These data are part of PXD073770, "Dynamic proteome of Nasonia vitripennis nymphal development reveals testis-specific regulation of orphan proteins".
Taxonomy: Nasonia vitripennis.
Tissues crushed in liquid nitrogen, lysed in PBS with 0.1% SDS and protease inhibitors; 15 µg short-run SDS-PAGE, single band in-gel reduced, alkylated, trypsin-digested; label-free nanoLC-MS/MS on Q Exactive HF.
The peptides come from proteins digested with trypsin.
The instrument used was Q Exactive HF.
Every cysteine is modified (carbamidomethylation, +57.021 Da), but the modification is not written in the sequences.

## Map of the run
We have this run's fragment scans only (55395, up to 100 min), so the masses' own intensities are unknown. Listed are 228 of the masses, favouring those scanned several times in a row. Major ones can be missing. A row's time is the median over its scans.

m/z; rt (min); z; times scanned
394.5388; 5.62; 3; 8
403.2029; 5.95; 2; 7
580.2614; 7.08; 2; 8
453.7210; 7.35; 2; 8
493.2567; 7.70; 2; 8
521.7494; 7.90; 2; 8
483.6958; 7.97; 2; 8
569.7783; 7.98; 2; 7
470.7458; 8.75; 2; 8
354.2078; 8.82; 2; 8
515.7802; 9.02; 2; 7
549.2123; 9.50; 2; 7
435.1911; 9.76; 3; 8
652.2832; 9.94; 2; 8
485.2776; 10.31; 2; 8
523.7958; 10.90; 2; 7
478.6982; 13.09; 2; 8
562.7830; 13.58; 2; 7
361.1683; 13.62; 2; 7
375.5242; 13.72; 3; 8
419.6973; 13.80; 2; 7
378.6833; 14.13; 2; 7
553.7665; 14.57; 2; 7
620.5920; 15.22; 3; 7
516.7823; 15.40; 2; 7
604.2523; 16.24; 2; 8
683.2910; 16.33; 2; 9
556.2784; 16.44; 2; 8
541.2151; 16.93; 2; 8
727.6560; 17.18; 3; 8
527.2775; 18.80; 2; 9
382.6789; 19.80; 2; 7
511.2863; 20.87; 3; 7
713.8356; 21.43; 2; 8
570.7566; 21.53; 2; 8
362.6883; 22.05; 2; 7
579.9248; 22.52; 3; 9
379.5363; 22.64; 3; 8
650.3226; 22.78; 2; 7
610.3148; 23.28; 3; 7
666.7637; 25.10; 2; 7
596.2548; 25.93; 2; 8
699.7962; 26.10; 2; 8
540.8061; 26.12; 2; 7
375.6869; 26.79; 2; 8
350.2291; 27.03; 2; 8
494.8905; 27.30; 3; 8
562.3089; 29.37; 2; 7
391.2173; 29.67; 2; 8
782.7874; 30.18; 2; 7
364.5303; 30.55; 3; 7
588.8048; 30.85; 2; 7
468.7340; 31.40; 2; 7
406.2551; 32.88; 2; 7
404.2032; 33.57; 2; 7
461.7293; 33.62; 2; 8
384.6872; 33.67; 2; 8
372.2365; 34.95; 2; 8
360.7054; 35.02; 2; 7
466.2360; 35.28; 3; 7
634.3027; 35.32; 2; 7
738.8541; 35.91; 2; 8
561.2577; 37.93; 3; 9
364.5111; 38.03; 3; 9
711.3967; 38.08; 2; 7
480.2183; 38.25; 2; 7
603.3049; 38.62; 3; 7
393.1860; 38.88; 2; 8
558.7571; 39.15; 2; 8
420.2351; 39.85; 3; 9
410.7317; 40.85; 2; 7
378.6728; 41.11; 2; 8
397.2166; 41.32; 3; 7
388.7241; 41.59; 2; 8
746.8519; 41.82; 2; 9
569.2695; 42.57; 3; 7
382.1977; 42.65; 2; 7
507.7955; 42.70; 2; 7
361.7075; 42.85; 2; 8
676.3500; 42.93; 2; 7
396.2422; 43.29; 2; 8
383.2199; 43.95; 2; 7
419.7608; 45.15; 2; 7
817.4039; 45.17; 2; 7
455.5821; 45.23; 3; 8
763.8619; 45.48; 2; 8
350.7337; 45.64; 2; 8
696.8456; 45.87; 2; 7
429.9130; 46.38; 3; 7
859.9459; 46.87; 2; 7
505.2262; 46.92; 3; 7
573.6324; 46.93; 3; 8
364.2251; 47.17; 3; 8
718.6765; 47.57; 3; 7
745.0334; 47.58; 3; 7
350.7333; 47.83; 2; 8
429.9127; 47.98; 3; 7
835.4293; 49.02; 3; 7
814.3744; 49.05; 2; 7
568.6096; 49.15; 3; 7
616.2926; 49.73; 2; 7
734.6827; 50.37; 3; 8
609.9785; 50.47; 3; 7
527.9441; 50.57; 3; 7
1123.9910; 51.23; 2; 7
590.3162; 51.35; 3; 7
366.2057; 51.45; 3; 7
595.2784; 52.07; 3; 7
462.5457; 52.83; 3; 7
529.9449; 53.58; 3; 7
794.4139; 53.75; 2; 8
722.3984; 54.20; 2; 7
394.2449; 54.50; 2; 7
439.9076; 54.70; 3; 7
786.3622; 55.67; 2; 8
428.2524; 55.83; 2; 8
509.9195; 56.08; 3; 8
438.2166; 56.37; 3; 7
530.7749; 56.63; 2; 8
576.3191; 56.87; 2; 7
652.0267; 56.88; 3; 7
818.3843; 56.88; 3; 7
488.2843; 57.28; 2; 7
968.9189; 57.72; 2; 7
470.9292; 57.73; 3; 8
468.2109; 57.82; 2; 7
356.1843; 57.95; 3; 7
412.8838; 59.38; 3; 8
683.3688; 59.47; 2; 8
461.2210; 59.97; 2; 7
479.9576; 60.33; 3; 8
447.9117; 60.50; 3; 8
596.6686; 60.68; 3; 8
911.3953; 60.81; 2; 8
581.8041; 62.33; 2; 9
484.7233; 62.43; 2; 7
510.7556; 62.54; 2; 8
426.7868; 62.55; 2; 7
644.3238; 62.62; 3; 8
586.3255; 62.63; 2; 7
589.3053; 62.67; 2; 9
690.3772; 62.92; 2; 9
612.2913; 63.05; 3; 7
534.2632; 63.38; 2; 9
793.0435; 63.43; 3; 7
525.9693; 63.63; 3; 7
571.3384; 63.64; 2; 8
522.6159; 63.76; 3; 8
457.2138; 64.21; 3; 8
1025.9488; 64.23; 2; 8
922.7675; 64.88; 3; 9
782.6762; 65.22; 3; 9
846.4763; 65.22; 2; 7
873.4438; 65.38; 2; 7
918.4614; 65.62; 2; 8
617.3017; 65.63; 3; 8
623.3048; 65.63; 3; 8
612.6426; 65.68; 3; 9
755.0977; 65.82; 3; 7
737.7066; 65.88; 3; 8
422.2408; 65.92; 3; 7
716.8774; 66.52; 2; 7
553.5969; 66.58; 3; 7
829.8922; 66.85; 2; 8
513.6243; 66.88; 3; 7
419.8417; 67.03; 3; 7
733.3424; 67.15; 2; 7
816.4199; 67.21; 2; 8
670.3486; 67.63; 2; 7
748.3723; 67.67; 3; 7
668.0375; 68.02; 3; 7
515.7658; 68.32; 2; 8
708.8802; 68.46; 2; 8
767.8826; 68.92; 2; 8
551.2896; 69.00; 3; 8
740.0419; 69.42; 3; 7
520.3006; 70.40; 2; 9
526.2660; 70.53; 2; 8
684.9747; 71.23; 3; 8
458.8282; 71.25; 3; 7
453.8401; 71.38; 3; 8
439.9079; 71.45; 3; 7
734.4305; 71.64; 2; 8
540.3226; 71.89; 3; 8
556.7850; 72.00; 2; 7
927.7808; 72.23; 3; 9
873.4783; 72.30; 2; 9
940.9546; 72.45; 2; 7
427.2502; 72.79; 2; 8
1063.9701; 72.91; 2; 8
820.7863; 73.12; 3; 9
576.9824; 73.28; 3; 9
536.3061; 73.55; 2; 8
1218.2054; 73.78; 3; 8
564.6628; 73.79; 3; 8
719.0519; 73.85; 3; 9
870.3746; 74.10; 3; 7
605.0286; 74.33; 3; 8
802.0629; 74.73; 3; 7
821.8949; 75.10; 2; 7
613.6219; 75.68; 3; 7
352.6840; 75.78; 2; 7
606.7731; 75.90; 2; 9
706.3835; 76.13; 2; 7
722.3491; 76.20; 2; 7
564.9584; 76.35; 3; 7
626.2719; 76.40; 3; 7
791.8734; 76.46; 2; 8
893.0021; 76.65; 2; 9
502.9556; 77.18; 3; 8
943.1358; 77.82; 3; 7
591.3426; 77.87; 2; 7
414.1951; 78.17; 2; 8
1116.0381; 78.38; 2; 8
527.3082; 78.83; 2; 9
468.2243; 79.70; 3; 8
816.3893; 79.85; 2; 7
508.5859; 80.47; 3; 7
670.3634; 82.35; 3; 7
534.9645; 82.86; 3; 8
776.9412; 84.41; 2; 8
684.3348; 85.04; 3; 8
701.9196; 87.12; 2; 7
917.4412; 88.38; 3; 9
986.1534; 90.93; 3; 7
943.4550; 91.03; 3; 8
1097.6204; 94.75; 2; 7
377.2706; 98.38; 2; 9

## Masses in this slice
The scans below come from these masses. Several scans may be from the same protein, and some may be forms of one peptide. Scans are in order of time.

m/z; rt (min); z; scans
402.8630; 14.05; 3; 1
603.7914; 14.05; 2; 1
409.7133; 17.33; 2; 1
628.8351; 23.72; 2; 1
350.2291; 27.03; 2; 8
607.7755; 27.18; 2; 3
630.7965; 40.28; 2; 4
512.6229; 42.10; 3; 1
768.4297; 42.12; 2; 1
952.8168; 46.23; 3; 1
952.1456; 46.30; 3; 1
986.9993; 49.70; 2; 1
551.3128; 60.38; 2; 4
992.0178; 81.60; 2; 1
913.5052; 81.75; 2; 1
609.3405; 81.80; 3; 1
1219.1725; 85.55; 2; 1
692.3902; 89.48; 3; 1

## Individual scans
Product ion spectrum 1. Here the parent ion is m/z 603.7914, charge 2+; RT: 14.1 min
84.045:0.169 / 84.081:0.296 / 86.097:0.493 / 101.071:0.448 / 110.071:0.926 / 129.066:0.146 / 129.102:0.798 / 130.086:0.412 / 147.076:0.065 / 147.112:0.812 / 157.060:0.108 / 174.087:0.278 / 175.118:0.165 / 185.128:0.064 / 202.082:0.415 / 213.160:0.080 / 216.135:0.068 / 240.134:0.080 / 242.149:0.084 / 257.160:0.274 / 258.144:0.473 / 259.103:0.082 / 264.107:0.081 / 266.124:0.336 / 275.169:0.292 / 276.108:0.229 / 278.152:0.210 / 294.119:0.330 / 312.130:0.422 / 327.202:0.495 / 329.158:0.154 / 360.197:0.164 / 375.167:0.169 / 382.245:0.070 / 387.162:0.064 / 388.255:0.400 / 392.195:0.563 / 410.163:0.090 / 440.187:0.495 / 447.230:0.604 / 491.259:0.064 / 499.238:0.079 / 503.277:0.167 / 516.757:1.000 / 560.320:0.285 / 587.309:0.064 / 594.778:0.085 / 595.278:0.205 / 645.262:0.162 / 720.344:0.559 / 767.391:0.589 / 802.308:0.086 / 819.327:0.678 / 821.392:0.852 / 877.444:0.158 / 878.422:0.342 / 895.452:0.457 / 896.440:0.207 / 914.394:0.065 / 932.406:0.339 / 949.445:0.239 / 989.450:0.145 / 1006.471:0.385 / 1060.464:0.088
Peaks accounted for: 147.112 [y1] | 275.169 [y2] | 388.255 [y3] | 503.277 [y4] | 767.391 [y6] | 895.452 [y7] | 516.757 [y8 2+] | 312.130 [b3] | 440.187 [b4] | 819.327 [b7] | 410.163 [b7 2+] | 932.406 [b8] | 1060.464 [b9] | 129.102 [y1-H2O] | 130.086 [y1-NH3] | 257.160 [y2-H2O] | 258.144 [y2-NH3] | 587.309 [y5-NH3] | 877.444 [y7-H2O] | 878.422 [y7-NH3] | 157.060 [b2-H2O] | 294.119 [b3-H2O] | 802.308 [b7-NH3] | 914.394 [b8-H2O] | 147.076 [a2] | 594.778 [prec-H2O 2+] | 595.278 [prec-NH3 2+] | 242.149 [internal IQ] | 266.124 [internal HQ] | 84.045 [immonium Q-NH3] | 84.081 [immonium K-NH3] | 86.097 [immonium L/I] | 101.071 [immonium Q] | 110.071 [immonium H]
Peptide call: SSHQYTDIQK [very strong]
Source protein: Ubiquitin thioesterase OTU (100122756, A0A7M7TES3)
Apparently also in the isolation window: NSGQTCISANR, 2+, precursor 604.28. Ions: 175.118 [y1] | 202.082 [b2] | 259.103 [b3] | 360.197 [y3] | 387.162 [b4] | 447.230 [y4] | 720.344 [y6] | 821.392 [y7] | 949.445 [y8] | 1006.471 [y9]

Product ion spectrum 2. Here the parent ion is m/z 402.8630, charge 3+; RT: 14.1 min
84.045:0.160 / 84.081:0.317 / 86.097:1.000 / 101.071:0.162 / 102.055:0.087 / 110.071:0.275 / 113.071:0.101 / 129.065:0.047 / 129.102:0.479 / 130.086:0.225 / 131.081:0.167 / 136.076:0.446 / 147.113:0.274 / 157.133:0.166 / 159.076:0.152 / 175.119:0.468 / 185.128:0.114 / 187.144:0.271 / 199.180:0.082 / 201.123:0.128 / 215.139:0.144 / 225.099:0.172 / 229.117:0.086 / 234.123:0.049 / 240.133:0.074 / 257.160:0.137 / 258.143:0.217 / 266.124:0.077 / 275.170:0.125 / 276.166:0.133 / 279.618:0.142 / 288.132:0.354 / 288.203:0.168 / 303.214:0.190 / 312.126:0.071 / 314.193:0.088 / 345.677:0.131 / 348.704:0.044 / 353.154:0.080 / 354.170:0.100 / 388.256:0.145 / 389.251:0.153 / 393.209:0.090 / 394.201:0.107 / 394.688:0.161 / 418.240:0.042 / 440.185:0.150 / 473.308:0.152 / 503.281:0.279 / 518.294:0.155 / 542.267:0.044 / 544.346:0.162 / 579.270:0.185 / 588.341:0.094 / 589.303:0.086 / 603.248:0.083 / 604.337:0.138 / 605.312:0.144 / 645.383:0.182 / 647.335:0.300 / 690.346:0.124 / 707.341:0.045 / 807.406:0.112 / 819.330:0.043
Same neutral mass as scan 1, in a different charge state and at about the same time. The peaks in common include scan 1's b3, b4, b7, y1, y2, y3 and y4.
Peaks accounted for: 147.113 [y1] | 275.170 [y2] | 388.256 [y3] | 503.281 [y4] | 604.337 [y5] | 312.126 [b3] | 440.185 [b4] | 603.248 [b5] | 819.330 [b7] | 129.102 [y1-H2O] | 130.086 [y1-NH3] | 257.160 [y2-H2O] | 258.143 [y2-NH3] | 353.154 [internal SHQ] | 84.045 [immonium Q-NH3] | 84.081 [immonium K-NH3] | 86.097 [immonium L/I] | 101.071 [immonium Q] | 110.071 [immonium H] | 136.076 [immonium Y]
Peptide call: SSHQYTDIQK [very strong]
Source protein: Ubiquitin thioesterase OTU (100122756, A0A7M7TES3)

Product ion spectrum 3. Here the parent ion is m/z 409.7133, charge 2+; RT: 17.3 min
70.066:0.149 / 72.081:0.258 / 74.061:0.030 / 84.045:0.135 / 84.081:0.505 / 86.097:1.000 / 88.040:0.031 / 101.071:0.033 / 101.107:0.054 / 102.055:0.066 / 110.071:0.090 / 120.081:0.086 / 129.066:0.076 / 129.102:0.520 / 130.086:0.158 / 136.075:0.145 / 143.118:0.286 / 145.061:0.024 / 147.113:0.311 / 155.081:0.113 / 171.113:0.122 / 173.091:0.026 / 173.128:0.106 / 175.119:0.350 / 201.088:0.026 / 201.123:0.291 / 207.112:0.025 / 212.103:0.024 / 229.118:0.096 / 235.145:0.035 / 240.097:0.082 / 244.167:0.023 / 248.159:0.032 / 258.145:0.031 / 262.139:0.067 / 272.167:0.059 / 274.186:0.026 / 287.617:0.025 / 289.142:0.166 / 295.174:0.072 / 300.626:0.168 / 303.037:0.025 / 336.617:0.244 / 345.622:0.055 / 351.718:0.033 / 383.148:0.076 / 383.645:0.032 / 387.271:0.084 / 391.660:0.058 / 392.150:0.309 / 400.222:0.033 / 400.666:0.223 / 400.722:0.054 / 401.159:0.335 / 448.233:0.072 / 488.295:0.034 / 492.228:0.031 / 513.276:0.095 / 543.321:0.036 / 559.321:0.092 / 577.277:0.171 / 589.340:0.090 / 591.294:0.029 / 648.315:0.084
Peaks accounted for: 175.119 [y1] | 448.233 [y4] | 577.277 [y5] | 289.142 [y5 2+] | 648.315 [y6] | 171.113 [b2] | 143.118 [a2] | 72.081 [immonium V] | 84.045 [immonium E-H2O] | 102.055 [immonium E]
Peptide call: AVAEAMAR [strong]
Source protein: Dolichyl-diphosphooligosaccharide--protein glycosyltransferase 48 kDa subunit (100115033, A0A7M7G9I4)

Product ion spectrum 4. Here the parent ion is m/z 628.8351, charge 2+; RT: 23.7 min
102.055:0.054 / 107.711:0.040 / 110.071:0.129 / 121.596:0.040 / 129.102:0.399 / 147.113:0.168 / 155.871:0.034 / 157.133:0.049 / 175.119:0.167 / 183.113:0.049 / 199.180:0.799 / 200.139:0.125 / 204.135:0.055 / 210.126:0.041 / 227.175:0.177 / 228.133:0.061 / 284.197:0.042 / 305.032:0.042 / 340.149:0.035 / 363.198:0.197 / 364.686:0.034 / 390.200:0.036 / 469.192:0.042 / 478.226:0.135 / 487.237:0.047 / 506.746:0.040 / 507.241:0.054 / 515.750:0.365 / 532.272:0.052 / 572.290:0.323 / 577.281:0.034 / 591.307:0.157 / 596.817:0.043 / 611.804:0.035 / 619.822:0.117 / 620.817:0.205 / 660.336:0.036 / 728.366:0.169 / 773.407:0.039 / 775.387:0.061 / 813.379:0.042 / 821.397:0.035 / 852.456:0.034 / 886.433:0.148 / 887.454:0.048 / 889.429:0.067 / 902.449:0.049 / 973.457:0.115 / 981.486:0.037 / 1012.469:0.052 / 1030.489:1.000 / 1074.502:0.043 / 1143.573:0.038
Peaks accounted for: 175.119 [y1] | 363.198 [y3] | 478.226 [y4] | 591.307 [y5] | 728.366 [y6] | 364.686 [y6 2+] | 886.433 [y8] | 973.457 [y9] | 487.237 [y9 2+] | 1030.489 [y10] | 515.750 [y10 2+] | 1143.573 [y11] | 572.290 [y11 2+] | 227.175 [b2] | 284.197 [b3] | 1012.469 [y10-H2O] | 506.746 [y10-H2O 2+] | 507.241 [y10-NH3 2+] | 199.180 [a2] | 619.822 [prec-H2O 2+] | 110.071 [immonium H]
Peptide call: IIGSGTHLDTSR [very strong]
Source protein: L-lactate dehydrogenase (100119707, A0A7M7G8A7)

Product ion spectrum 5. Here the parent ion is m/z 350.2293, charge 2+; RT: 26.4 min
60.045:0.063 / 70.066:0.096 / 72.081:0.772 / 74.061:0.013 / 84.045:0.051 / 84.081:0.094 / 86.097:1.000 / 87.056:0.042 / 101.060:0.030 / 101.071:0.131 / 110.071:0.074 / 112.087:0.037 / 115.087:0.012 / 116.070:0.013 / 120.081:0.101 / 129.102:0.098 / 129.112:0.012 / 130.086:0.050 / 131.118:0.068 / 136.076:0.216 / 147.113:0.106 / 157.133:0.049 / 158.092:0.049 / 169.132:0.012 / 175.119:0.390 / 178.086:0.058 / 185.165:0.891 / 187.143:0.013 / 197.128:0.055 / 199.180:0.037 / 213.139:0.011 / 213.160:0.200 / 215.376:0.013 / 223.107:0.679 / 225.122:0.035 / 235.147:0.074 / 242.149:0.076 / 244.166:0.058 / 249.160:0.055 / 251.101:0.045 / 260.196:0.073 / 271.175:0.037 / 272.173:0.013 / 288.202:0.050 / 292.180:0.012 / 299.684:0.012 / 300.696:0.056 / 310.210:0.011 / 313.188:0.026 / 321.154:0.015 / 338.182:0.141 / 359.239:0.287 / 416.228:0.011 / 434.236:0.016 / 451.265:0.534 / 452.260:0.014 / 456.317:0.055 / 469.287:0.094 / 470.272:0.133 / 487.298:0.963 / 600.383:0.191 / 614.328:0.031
Peaks accounted for: none made
Peptide call: no confident match

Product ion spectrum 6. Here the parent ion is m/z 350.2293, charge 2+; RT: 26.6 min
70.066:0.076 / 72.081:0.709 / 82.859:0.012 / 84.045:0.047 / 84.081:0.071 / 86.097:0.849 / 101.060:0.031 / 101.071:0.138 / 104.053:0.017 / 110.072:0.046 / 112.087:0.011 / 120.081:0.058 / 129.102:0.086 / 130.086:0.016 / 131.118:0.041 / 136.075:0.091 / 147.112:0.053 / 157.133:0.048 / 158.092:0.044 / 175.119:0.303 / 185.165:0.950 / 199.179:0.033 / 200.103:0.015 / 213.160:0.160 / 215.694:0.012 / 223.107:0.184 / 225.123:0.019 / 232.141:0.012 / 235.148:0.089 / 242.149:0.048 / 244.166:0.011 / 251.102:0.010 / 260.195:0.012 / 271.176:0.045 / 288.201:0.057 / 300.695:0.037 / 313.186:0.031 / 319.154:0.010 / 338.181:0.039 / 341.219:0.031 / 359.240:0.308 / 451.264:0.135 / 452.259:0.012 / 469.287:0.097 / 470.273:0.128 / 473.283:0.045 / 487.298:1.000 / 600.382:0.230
Peaks accounted for: none made
Peptide call: not identified

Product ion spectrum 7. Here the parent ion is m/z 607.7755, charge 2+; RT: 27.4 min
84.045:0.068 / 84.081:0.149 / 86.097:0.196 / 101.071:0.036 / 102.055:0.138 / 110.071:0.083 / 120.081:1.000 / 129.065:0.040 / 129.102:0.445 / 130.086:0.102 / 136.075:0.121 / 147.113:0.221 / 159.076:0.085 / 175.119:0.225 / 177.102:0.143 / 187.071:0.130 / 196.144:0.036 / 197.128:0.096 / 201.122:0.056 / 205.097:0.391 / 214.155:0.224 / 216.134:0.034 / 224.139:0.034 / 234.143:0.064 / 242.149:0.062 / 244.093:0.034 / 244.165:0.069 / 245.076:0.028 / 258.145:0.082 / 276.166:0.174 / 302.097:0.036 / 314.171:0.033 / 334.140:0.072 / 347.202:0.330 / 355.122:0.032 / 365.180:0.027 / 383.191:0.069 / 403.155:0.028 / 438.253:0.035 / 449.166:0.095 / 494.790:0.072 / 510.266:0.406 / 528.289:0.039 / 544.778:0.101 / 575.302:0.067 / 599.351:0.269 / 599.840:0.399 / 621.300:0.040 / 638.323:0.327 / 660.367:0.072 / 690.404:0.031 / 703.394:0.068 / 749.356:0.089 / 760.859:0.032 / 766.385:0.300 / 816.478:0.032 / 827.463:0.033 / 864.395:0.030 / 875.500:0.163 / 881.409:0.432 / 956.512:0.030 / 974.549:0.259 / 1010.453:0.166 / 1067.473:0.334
Peaks accounted for: 175.119 [y1] | 276.166 [y2] | 347.202 [y3] | 510.266 [y4] | 638.323 [y5] | 766.385 [y6] | 881.409 [y7] | 1010.453 [y8] | 1067.473 [y9] | 205.097 [b2] | 334.140 [b3] | 449.166 [b4] | 621.300 [y5-NH3] | 749.356 [y6-NH3] | 177.102 [a2] | 159.076 [internal GE-CO] | 187.071 [internal GE] | 244.093 [internal DQ] | 245.076 [internal ED] | 302.097 [internal GED] | 84.045 [immonium E-H2O] | 101.071 [immonium Q] | 102.055 [immonium E] | 120.081 [immonium F] | 136.075 [immonium Y]
Peptide call: FGEDQQYATR [very strong]
Source protein: Ubiquitin thioesterase OTU (100122756, A0A7M7TES3)

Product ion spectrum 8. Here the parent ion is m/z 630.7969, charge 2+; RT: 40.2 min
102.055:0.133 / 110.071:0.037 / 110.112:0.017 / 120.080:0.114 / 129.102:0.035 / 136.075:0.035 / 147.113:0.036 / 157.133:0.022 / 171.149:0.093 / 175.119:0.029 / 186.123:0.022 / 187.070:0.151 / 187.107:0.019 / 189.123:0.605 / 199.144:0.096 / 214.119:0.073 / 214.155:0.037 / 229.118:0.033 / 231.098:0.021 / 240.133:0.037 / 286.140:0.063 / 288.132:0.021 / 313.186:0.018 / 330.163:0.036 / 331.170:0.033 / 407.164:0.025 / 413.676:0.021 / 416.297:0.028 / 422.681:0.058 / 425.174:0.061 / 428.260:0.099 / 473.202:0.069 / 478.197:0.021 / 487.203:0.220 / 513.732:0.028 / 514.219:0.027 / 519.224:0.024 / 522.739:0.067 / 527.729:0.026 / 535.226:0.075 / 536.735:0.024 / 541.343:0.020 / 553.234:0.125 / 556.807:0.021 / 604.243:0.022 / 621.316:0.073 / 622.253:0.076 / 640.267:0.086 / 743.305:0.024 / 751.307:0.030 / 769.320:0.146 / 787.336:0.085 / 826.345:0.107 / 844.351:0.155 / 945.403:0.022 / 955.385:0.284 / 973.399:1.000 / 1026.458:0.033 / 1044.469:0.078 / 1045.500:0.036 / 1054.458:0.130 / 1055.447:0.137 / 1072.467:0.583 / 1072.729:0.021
Peaks accounted for: 189.123 [y2] | 621.316 [y6] | 231.098 [b2] | 425.174 [b4] | 553.234 [b5] | 640.267 [b6] | 787.336 [b7] | 844.351 [b8] | 422.681 [b8 2+] | 973.399 [b9] | 487.203 [b9 2+] | 1072.467 [b10] | 536.735 [b10 2+] | 407.164 [b4-H2O] | 535.226 [b5-H2O] | 622.253 [b6-H2O] | 769.320 [b7-H2O] | 826.345 [b8-H2O] | 413.676 [b8-H2O 2+] | 955.385 [b9-H2O] | 478.197 [b9-H2O 2+] | 1054.458 [b10-H2O] | 1055.447 [b10-NH3] | 527.729 [b10-H2O 2+] | 102.055 [a1] | 945.403 [a9] | 1044.469 [a10] | 171.149 [internal VV-CO] | 187.070 [internal GE] | 199.144 [internal VV] | 229.118 [internal EV] | 286.140 [internal GEV] | 110.071 [immonium H] | 120.080 [immonium F]
Peptide call: ETGHQSFGEVVA [very strong]
Source protein: Ubiquitin thioesterase OTU (100122756, A0A7M7TES3)

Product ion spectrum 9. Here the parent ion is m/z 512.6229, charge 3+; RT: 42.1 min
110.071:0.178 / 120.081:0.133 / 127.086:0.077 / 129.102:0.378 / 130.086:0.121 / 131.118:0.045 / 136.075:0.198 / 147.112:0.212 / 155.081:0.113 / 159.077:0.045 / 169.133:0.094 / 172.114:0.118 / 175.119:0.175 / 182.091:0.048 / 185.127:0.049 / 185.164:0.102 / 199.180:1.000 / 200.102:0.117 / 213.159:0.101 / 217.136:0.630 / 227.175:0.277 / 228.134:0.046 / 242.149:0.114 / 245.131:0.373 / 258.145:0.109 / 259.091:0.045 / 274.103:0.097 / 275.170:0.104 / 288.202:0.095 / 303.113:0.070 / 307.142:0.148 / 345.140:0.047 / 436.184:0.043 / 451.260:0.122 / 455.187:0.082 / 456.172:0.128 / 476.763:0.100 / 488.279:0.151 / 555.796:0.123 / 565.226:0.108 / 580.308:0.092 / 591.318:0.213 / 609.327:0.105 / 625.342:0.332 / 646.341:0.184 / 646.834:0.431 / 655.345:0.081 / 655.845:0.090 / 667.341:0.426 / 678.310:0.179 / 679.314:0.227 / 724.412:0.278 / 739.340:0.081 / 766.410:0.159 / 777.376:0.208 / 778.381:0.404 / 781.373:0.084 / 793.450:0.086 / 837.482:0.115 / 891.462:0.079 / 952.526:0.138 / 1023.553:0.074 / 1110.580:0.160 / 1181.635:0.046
Peaks accounted for: 147.112 [y1] | 275.170 [y2] | 488.279 [y4] | 625.342 [y5] | 724.412 [y6] | 837.482 [y7] | 952.526 [y8] | 476.763 [y8 2+] | 1023.553 [y9] | 1110.580 [y10] | 555.796 [y10 2+] | 1181.635 [y11] | 591.318 [y11 2+] | 655.345 [y12 2+] | 227.175 [b2] | 129.102 [y1-H2O] | 130.086 [y1-NH3] | 258.145 [y2-NH3] | 646.341 [y12-H2O 2+] | 646.834 [y12-NH3 2+] | 199.180 [a2] | 159.077 [internal AS] | 185.164 [internal IV-CO] | 200.102 [internal QA] | 213.159 [internal IV] | 228.134 [internal VQ] | 242.149 [internal LQ] | 274.103 [internal SAD] | 345.140 [internal ASAD] | 110.071 [immonium H] | 655.845 [y12 2+ isotope]
Peptide call: LLQASADIVHNVQK [very strong]
Source protein: L-lactate dehydrogenase (100119707, A0A7M7G8A7)
Apparently also in the isolation window: MLVIEECK, 2+, precursor 511.26. Ions: 245.131 [b2] | 307.142 [y2] | 436.184 [y3] | 565.226 [y4] | 678.310 [y5] | 777.376 [y6]

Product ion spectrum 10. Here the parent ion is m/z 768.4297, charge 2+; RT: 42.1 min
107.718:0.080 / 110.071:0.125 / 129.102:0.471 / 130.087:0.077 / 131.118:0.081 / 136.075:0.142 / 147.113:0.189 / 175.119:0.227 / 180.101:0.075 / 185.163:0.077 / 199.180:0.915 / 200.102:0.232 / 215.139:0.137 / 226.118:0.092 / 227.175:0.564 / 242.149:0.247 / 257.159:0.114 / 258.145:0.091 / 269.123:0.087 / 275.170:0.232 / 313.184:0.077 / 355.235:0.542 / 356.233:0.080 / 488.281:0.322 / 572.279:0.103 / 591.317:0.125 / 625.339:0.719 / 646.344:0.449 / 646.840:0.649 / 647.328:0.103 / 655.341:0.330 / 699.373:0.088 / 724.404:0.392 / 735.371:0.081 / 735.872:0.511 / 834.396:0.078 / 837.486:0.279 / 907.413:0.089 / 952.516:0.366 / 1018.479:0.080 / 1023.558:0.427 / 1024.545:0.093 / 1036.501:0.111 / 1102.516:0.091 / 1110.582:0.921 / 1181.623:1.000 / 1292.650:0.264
The same neutral mass as scan 9, at another charge and at about the same time. Shared peaks include that scan's y6, y7, y8, y9, y10, y11, y11 2+ and y12 2+.
Peaks accounted for: 147.113 [y1] | 275.170 [y2] | 488.281 [y4] | 625.339 [y5] | 724.404 [y6] | 837.486 [y7] | 952.516 [y8] | 1023.558 [y9] | 1110.582 [y10] | 1181.623 [y11] | 591.317 [y11 2+] | 655.341 [y12 2+] | 227.175 [b2] | 355.235 [b3] | 699.373 [b7] | 129.102 [y1-H2O] | 130.087 [y1-NH3] | 257.159 [y2-H2O] | 258.145 [y2-NH3] | 1292.650 [y12-NH3] | 646.344 [y12-H2O 2+] | 646.840 [y12-NH3 2+] | 199.180 [a2] | 200.102 [internal QA] | 242.149 [internal LQ] | 313.184 [internal LQA] | 110.071 [immonium H]
Peptide call: LLQASADIVHNVQK [very strong]
Source protein: L-lactate dehydrogenase (100119707, A0A7M7G8A7)

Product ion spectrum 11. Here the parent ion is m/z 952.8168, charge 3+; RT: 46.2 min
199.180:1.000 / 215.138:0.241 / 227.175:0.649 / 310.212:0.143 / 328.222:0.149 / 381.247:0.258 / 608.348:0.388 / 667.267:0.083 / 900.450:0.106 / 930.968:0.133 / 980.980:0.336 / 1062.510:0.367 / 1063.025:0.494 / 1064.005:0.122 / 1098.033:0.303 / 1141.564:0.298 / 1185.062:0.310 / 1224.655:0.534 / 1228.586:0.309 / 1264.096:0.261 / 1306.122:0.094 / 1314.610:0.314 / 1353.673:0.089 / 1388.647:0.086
Peaks accounted for: 608.348 [y6] | 900.450 [y8] | 1224.655 [y11] | 980.980 [y17 2+] | 1062.510 [y18 2+] | 1098.033 [y19 2+] | 1141.564 [y20 2+] | 1185.062 [y21 2+] | 1228.586 [y22 2+] | 1264.096 [y23 2+] | 1314.610 [y24 2+] | 227.175 [b2] | 328.222 [b3] | 1306.122 [y24-NH3 2+] | 310.212 [b3-H2O] | 381.247 [b4-H2O] | 199.180 [a2] | 215.138 [internal LT]
Peptide call: LLTASSSAYTYNTEQPVKEYPHAVGK at M+2 [strong]
Source protein: Dolichyl-diphosphooligosaccharide--protein glycosyltransferase 48 kDa subunit (100115033, A0A7M7G9I4)

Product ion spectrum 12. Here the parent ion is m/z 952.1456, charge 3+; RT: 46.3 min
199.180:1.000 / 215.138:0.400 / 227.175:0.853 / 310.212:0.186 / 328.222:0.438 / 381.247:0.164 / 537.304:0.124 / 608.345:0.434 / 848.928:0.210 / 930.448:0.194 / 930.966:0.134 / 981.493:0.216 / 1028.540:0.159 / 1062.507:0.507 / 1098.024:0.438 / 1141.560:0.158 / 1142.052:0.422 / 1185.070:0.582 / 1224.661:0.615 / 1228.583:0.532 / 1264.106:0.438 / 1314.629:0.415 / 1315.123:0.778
Peaks accounted for: 608.345 [y6] | 1028.540 [y9] | 1224.661 [y11] | 848.928 [y15 2+] | 930.448 [y16 2+] | 1062.507 [y18 2+] | 1098.024 [y19 2+] | 1141.560 [y20 2+] | 1185.070 [y21 2+] | 1228.583 [y22 2+] | 1264.106 [y23 2+] | 1314.629 [y24 2+] | 227.175 [b2] | 328.222 [b3] | 310.212 [b3-H2O] | 381.247 [b4-H2O] | 199.180 [a2] | 215.138 [internal LT] | 1315.123 [y24 2+ isotope]
Peptide call: LLTASSSAYTYNTEQPVKEYPHAVGK [strong]
Source protein: Dolichyl-diphosphooligosaccharide--protein glycosyltransferase 48 kDa subunit (100115033, A0A7M7G9I4)

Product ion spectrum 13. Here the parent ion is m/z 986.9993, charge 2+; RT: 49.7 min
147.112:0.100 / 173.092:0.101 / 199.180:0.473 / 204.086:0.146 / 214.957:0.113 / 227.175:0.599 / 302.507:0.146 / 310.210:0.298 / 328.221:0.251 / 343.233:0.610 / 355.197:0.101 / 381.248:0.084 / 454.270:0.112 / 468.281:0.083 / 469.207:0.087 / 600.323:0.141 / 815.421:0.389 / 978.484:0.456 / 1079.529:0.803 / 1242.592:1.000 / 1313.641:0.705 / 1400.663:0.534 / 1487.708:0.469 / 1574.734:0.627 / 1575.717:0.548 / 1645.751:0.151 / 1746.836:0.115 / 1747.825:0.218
Relative to scan 12, this peptide measures about 881.43 Da lighter. Shared peaks include scan 12's b2 and b3. Moved by the same mass: scan 12's y9 to 147.112 (y1 here), y11 to 343.233 (y3 here).
Peaks accounted for: 147.112 [y1] | 343.233 [y3] | 815.421 [y7] | 978.484 [y8] | 1079.529 [y9] | 1242.592 [y10] | 1313.641 [y11] | 1400.663 [y12] | 1487.708 [y13] | 1574.734 [y14] | 1645.751 [y15] | 1746.836 [y16] | 227.175 [b2] | 328.221 [b3] | 454.270 [y4-NH3] | 310.210 [b3-H2O] | 381.248 [b4-H2O] | 468.281 [b5-H2O] | 199.180 [a2] | 173.092 [internal TA] | 1747.825 [y16 isotope]
Peptide call: LLTASSSAYTYNTEQPVK [very strong]
Source protein: Dolichyl-diphosphooligosaccharide--protein glycosyltransferase 48 kDa subunit (100115033, A0A7M7G9I4)

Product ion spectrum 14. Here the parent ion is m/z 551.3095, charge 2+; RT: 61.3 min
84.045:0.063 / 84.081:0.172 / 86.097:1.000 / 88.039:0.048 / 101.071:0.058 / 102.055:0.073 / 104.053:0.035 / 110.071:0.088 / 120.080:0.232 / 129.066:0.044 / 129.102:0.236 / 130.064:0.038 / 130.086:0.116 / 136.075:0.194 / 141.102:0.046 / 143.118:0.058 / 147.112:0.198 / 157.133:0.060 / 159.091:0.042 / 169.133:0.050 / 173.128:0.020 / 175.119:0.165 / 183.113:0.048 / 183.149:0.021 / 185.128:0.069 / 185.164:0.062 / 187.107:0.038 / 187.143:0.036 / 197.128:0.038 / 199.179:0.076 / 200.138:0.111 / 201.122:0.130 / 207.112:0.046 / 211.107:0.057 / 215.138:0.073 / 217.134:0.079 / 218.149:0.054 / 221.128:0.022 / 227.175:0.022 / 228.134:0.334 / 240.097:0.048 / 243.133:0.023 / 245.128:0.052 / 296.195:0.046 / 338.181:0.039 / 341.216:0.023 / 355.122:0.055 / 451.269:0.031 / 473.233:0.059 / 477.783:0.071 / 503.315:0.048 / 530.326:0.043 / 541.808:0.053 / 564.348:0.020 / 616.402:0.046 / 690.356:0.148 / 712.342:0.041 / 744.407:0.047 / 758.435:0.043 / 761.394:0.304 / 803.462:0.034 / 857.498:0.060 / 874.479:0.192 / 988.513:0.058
Peaks accounted for: 175.119 [y1] | 530.326 [y4] | 690.356 [y5] | 761.394 [y6] | 874.479 [y7] | 988.513 [y8] | 228.134 [b2] | 341.216 [b3] | 211.107 [b2-NH3] | 200.138 [a2] | 157.133 [internal IA-CO] | 185.128 [internal IA] | 199.179 [internal II-CO] | 215.138 [internal EI-CO] | 227.175 [internal II] | 243.133 [internal EI] | 84.045 [immonium E-H2O] | 86.097 [immonium L/I] | 102.055 [immonium E]
Peptide call: INIACEIIR [very strong]
Source protein: Choline transporter-like protein (A0A7M7GB09)

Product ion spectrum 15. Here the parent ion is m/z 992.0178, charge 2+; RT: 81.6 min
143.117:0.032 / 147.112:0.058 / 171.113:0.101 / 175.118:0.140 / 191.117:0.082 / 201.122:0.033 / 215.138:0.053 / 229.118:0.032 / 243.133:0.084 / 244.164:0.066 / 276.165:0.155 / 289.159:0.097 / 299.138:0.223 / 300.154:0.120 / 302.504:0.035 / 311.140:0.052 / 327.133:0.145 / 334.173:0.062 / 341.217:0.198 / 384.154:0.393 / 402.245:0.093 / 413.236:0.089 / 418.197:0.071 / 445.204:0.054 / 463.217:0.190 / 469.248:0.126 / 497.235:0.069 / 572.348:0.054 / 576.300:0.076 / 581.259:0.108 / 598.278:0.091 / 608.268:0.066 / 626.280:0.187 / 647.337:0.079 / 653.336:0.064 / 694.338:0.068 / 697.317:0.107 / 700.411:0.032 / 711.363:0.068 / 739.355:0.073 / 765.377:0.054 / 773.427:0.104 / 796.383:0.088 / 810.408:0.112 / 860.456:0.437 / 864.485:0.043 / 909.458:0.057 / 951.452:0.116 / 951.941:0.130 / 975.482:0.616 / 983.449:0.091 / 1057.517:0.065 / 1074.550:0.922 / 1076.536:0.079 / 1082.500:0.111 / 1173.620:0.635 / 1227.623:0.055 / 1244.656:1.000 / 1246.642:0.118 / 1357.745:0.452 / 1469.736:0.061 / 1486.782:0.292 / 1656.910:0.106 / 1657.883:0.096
Peaks accounted for: 175.118 [y1] | 289.159 [y2] | 402.245 [y3] | 572.348 [y5] | 773.427 [y7] | 860.456 [y8] | 975.482 [y9] | 1074.550 [y10] | 1173.620 [y11] | 1244.656 [y12] | 1357.745 [y13] | 1486.782 [y14] | 327.133 [b2] | 384.154 [b3] | 497.235 [b4] | 626.280 [b5] | 810.408 [b7] | 1057.517 [y10-NH3] | 1227.623 [y12-NH3] | 608.268 [b5-H2O] | 299.138 [a2] | 143.117 [internal GL-CO] | 171.113 [internal GL] | 215.138 [internal LE-CO] | 243.133 [internal LE] | 300.154 [internal GLE] | 334.173 [internal YGL] | 341.217 [internal IIN] | 413.236 [internal GLEI] | 463.217 [internal YGLE]
Peptide call: YYGLEIAVVDSSNGIINR [very strong]
Source protein: Ubiquitin thioesterase OTU (100122756, A0A7M7TES3)

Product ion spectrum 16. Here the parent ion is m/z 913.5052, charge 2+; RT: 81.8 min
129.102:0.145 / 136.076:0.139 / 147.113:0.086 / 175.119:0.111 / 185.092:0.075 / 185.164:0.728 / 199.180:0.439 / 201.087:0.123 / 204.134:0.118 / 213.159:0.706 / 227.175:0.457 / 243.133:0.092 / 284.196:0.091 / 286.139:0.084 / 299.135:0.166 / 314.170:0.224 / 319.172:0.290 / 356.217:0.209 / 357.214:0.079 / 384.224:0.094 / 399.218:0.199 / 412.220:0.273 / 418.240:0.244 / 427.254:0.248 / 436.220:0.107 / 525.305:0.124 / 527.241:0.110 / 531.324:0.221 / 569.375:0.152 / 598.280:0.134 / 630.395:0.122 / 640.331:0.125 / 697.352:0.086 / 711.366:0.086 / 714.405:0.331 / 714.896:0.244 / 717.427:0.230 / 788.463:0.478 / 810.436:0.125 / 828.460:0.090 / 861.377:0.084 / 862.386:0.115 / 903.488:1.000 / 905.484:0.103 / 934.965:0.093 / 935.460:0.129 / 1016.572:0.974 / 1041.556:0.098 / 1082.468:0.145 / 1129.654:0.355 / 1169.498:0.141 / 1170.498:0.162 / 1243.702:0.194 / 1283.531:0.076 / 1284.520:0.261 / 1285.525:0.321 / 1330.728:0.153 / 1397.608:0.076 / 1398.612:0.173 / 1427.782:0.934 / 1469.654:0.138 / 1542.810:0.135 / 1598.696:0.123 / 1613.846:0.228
Peaks accounted for: 175.119 [y1] | 319.172 [y3] | 418.240 [y4] | 531.324 [y5] | 630.395 [y6] | 717.427 [y7] | 788.463 [y8] | 903.488 [y9] | 1016.572 [y10] | 1129.654 [y11] | 1243.702 [y12] | 1330.728 [y13] | 1427.782 [y14] | 1542.810 [y15] | 1613.846 [y16] | 213.159 [b2] | 284.196 [b3] | 399.218 [b4] | 697.352 [b7] | 810.436 [b8] | 185.164 [a2] | 185.092 [internal PS] | 286.139 [internal VAD] | 299.135 [internal PSN] | 357.214 [internal IVGS] | 412.220 [internal PSNL] | 525.305 [internal PSNLI] | 640.331 [internal PSNLID]
Peptide call: IVADPSNLIDASVIVGSR [very strong]
Source protein: Dolichyl-diphosphooligosaccharide--protein glycosyltransferase 48 kDa subunit (100115033, A0A7M7G9I4)
Apparently also in the isolation window: ILEAIDSGYFYDTMGK, 2+, precursor 911.93. Ions: 147.113 [y1] | 204.134 [y2] | 227.175 [b2] | 356.217 [b3] | 427.254 [b4] | 436.220 [y4] | 861.377 [y7] | 1283.531 [y11]

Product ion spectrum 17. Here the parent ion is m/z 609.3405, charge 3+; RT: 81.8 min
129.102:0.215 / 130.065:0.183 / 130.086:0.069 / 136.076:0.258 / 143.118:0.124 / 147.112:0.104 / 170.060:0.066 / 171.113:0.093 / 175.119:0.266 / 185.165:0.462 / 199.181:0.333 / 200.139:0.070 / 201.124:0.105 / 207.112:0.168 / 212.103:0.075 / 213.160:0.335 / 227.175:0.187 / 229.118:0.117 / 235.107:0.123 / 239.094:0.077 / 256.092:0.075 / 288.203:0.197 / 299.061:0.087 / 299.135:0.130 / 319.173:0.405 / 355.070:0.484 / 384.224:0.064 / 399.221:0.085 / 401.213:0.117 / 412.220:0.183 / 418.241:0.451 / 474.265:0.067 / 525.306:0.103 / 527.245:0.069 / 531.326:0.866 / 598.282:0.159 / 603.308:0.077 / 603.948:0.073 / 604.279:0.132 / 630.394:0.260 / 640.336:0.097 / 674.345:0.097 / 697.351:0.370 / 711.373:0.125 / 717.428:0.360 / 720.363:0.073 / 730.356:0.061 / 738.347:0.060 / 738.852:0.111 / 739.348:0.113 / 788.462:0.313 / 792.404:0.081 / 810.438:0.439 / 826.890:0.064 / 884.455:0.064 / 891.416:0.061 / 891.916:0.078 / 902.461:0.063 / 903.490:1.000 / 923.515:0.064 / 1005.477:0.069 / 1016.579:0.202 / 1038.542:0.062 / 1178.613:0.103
The same neutral mass as scan 16, at another charge and at about the same time. Shared peaks include scan 16's y3, y4, y5, y6, y7, y8, y9 and y10.
Peaks accounted for: 175.119 [y1] | 319.173 [y3] | 418.241 [y4] | 531.326 [y5] | 630.394 [y6] | 717.428 [y7] | 788.462 [y8] | 903.490 [y9] | 1016.579 [y10] | 213.160 [b2] | 399.221 [b4] | 697.351 [b7] | 810.438 [b8] | 923.515 [b9] | 1038.542 [b10] | 401.213 [y4-NH3] | 1178.613 [b12-H2O] | 185.165 [a2] | 143.118 [internal VA-CO] | 171.113 [internal VA] | 199.181 [internal LI-CO] | 201.124 [internal ID-CO] | 227.175 [internal LI] | 229.118 [internal ID] | 299.135 [internal PSN] | 412.220 [internal PSNL] | 525.306 [internal PSNLI]
Peptide call: IVADPSNLIDASVIVGSR [very strong]
Source protein: Dolichyl-diphosphooligosaccharide--protein glycosyltransferase 48 kDa subunit (100115033, A0A7M7G9I4)

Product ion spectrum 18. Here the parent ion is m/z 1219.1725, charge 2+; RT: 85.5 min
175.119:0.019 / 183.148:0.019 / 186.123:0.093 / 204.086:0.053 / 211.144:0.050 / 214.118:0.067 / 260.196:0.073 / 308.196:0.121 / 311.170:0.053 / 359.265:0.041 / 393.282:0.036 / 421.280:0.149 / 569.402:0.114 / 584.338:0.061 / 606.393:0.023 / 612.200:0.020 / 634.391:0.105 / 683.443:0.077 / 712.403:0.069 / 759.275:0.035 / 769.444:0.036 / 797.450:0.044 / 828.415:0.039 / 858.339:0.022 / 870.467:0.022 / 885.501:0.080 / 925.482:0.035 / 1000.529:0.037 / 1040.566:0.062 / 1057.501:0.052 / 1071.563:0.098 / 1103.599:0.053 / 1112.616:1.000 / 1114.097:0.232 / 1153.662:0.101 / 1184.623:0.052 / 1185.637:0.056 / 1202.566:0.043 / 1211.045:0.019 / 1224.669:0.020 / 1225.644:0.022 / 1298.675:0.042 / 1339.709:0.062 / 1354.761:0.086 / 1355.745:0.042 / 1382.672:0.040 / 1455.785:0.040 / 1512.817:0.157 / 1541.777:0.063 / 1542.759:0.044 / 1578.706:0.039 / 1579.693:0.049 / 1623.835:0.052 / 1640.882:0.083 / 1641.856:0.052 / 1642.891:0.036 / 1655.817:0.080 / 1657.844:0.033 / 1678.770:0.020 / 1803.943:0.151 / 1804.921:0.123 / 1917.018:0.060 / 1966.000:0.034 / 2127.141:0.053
Peaks accounted for: 260.196 [y2] | 359.265 [y3] | 569.402 [y5] | 683.443 [y6] | 885.501 [y8] | 1000.529 [y9] | 1071.563 [y10] | 1354.761 [y13] | 1455.785 [y14] | 1512.817 [y15] | 1640.882 [y16] | 1803.943 [y17] | 1917.018 [y18] | 2127.141 [y20] | 1112.616 [y21 2+] | 214.118 [b2] | 311.170 [b3] | 634.391 [b6] | 797.450 [b7] | 1966.000 [b19] | 1623.835 [y16-NH3] | 1103.599 [y21-H2O 2+] | 186.123 [a2] | 606.393 [a6] | 183.148 [internal PL-CO] | 211.144 [internal PL] | 308.196 [internal PPL] | 421.280 [internal PPLL] | 712.403 [internal PPLLYQ]
Peptide call: NVPPLLYQGTGLIADSDNPLVLK [very strong]
Source protein: Dolichyl-diphosphooligosaccharide--protein glycosyltransferase 48 kDa subunit (100115033, A0A7M7G9I4)

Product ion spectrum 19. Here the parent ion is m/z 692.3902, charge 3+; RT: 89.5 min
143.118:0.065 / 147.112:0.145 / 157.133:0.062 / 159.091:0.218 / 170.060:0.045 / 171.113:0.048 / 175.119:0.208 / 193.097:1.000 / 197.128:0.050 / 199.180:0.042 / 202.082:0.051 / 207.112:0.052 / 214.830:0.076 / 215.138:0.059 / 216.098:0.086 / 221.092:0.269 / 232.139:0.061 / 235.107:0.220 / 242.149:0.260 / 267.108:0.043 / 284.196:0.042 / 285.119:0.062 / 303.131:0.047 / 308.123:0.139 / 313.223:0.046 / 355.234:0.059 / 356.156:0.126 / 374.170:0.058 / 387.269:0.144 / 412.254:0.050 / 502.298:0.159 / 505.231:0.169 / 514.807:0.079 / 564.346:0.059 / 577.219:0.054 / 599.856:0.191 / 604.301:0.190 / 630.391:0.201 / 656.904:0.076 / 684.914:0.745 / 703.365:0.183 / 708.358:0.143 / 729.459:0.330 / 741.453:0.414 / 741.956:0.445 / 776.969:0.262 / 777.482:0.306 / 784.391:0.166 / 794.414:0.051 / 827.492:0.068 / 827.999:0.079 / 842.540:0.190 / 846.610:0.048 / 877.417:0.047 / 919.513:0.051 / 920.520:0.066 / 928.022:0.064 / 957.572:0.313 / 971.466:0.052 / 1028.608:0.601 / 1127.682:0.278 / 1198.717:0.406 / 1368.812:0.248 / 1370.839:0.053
Peaks accounted for: 175.119 [y1] | 387.269 [y3] | 502.298 [y4] | 630.391 [y5] | 729.459 [y6] | 842.540 [y7] | 957.572 [y8] | 1028.608 [y9] | 514.807 [y9 2+] | 1127.682 [y10] | 564.346 [y10 2+] | 1198.717 [y11] | 599.856 [y11 2+] | 1368.812 [y13] | 684.914 [y13 2+] | 741.453 [y14 2+] | 776.969 [y15 2+] | 827.492 [y16 2+] | 928.022 [y18 2+] | 221.092 [b2] | 308.123 [b3] | 919.513 [y18-NH3 2+] | 577.219 [b6-NH3] | 193.097 [a2] | 143.118 [internal IG-CO] | 171.113 [internal IG] | 202.082 [internal SN] | 216.098 [internal NT] | 242.149 [internal AIG] | 284.196 [internal IGL] | 285.119 [internal SNT-H2O] | 303.131 [internal SNT] | 355.234 [internal AIGL] | 741.956 [y14 2+ isotope] | 827.999 [y16 2+ isotope]
Peptide call: GYSNTAIGLAVADIVKDVLR [very strong]
Source protein: L-lactate dehydrogenase (100119707, A0A7M7G8A7)

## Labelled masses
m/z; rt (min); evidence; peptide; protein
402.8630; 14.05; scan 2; SSHQYTDIQK; Ubiquitin thioesterase OTU (A0A7M7TES3)
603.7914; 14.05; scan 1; SSHQYTDIQK; Ubiquitin thioesterase OTU (A0A7M7TES3)
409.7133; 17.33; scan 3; AVAEAMAR; Dolichyl-diphosphooligosaccharide--protein glycosyltransferase 48 kDa subunit (A0A7M7G9I4)
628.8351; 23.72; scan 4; IIGSGTHLDTSR; L-lactate dehydrogenase (A0A7M7G8A7)
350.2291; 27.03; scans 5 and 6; unknown; -
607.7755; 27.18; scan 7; FGEDQQYATR; Ubiquitin thioesterase OTU (A0A7M7TES3)
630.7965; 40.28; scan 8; ETGHQSFGEVVA; Ubiquitin thioesterase OTU (A0A7M7TES3)
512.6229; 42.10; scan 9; LLQASADIVHNVQK; L-lactate dehydrogenase (A0A7M7G8A7)
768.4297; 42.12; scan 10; LLQASADIVHNVQK; L-lactate dehydrogenase (A0A7M7G8A7)
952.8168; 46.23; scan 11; LLTASSSAYTYNTEQPVKEYPHAVGK at M+2; Dolichyl-diphosphooligosaccharide--protein glycosyltransferase 48 kDa subunit (A0A7M7G9I4)
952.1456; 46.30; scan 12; LLTASSSAYTYNTEQPVKEYPHAVGK; Dolichyl-diphosphooligosaccharide--protein glycosyltransferase 48 kDa subunit (A0A7M7G9I4)
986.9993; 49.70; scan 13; LLTASSSAYTYNTEQPVK; Dolichyl-diphosphooligosaccharide--protein glycosyltransferase 48 kDa subunit (A0A7M7G9I4)
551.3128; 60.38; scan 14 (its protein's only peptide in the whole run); INIACEIIR; Choline transporter-like protein (A0A7M7GB09) (rests on one peptide)
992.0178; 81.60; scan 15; YYGLEIAVVDSSNGIINR; Ubiquitin thioesterase OTU (A0A7M7TES3)
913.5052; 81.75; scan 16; IVADPSNLIDASVIVGSR; Dolichyl-diphosphooligosaccharide--protein glycosyltransferase 48 kDa subunit (A0A7M7G9I4)
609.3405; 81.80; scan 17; IVADPSNLIDASVIVGSR; Dolichyl-diphosphooligosaccharide--protein glycosyltransferase 48 kDa subunit (A0A7M7G9I4)
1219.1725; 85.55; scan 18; NVPPLLYQGTGLIADSDNPLVLK; Dolichyl-diphosphooligosaccharide--protein glycosyltransferase 48 kDa subunit (A0A7M7G9I4)
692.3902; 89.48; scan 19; GYSNTAIGLAVADIVKDVLR; L-lactate dehydrogenase (A0A7M7G8A7)

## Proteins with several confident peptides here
- Scans 1, 2, 7, 8 and 15: 4 peptides of Ubiquitin thioesterase OTU (100122756, A0A7M7TES3). These scans cover residues 192-219, 266-275 and 299-310 of its 310 residues.
- Scans 3, 11, 12, 13, 16, 17 and 18: 5 peptides of Dolichyl-diphosphooligosaccharide--protein glycosyltransferase 48 kDa subunit (100115033, A0A7M7G9I4). These scans cover residues 150-216 and 266-273 of its 435 residues.
- Scans 4, 9, 10 and 19: 3 peptides of L-lactate dehydrogenase (100119707, A0A7M7G8A7). These scans cover residues 209-220, 297-316 and 366-379 of its 383 residues.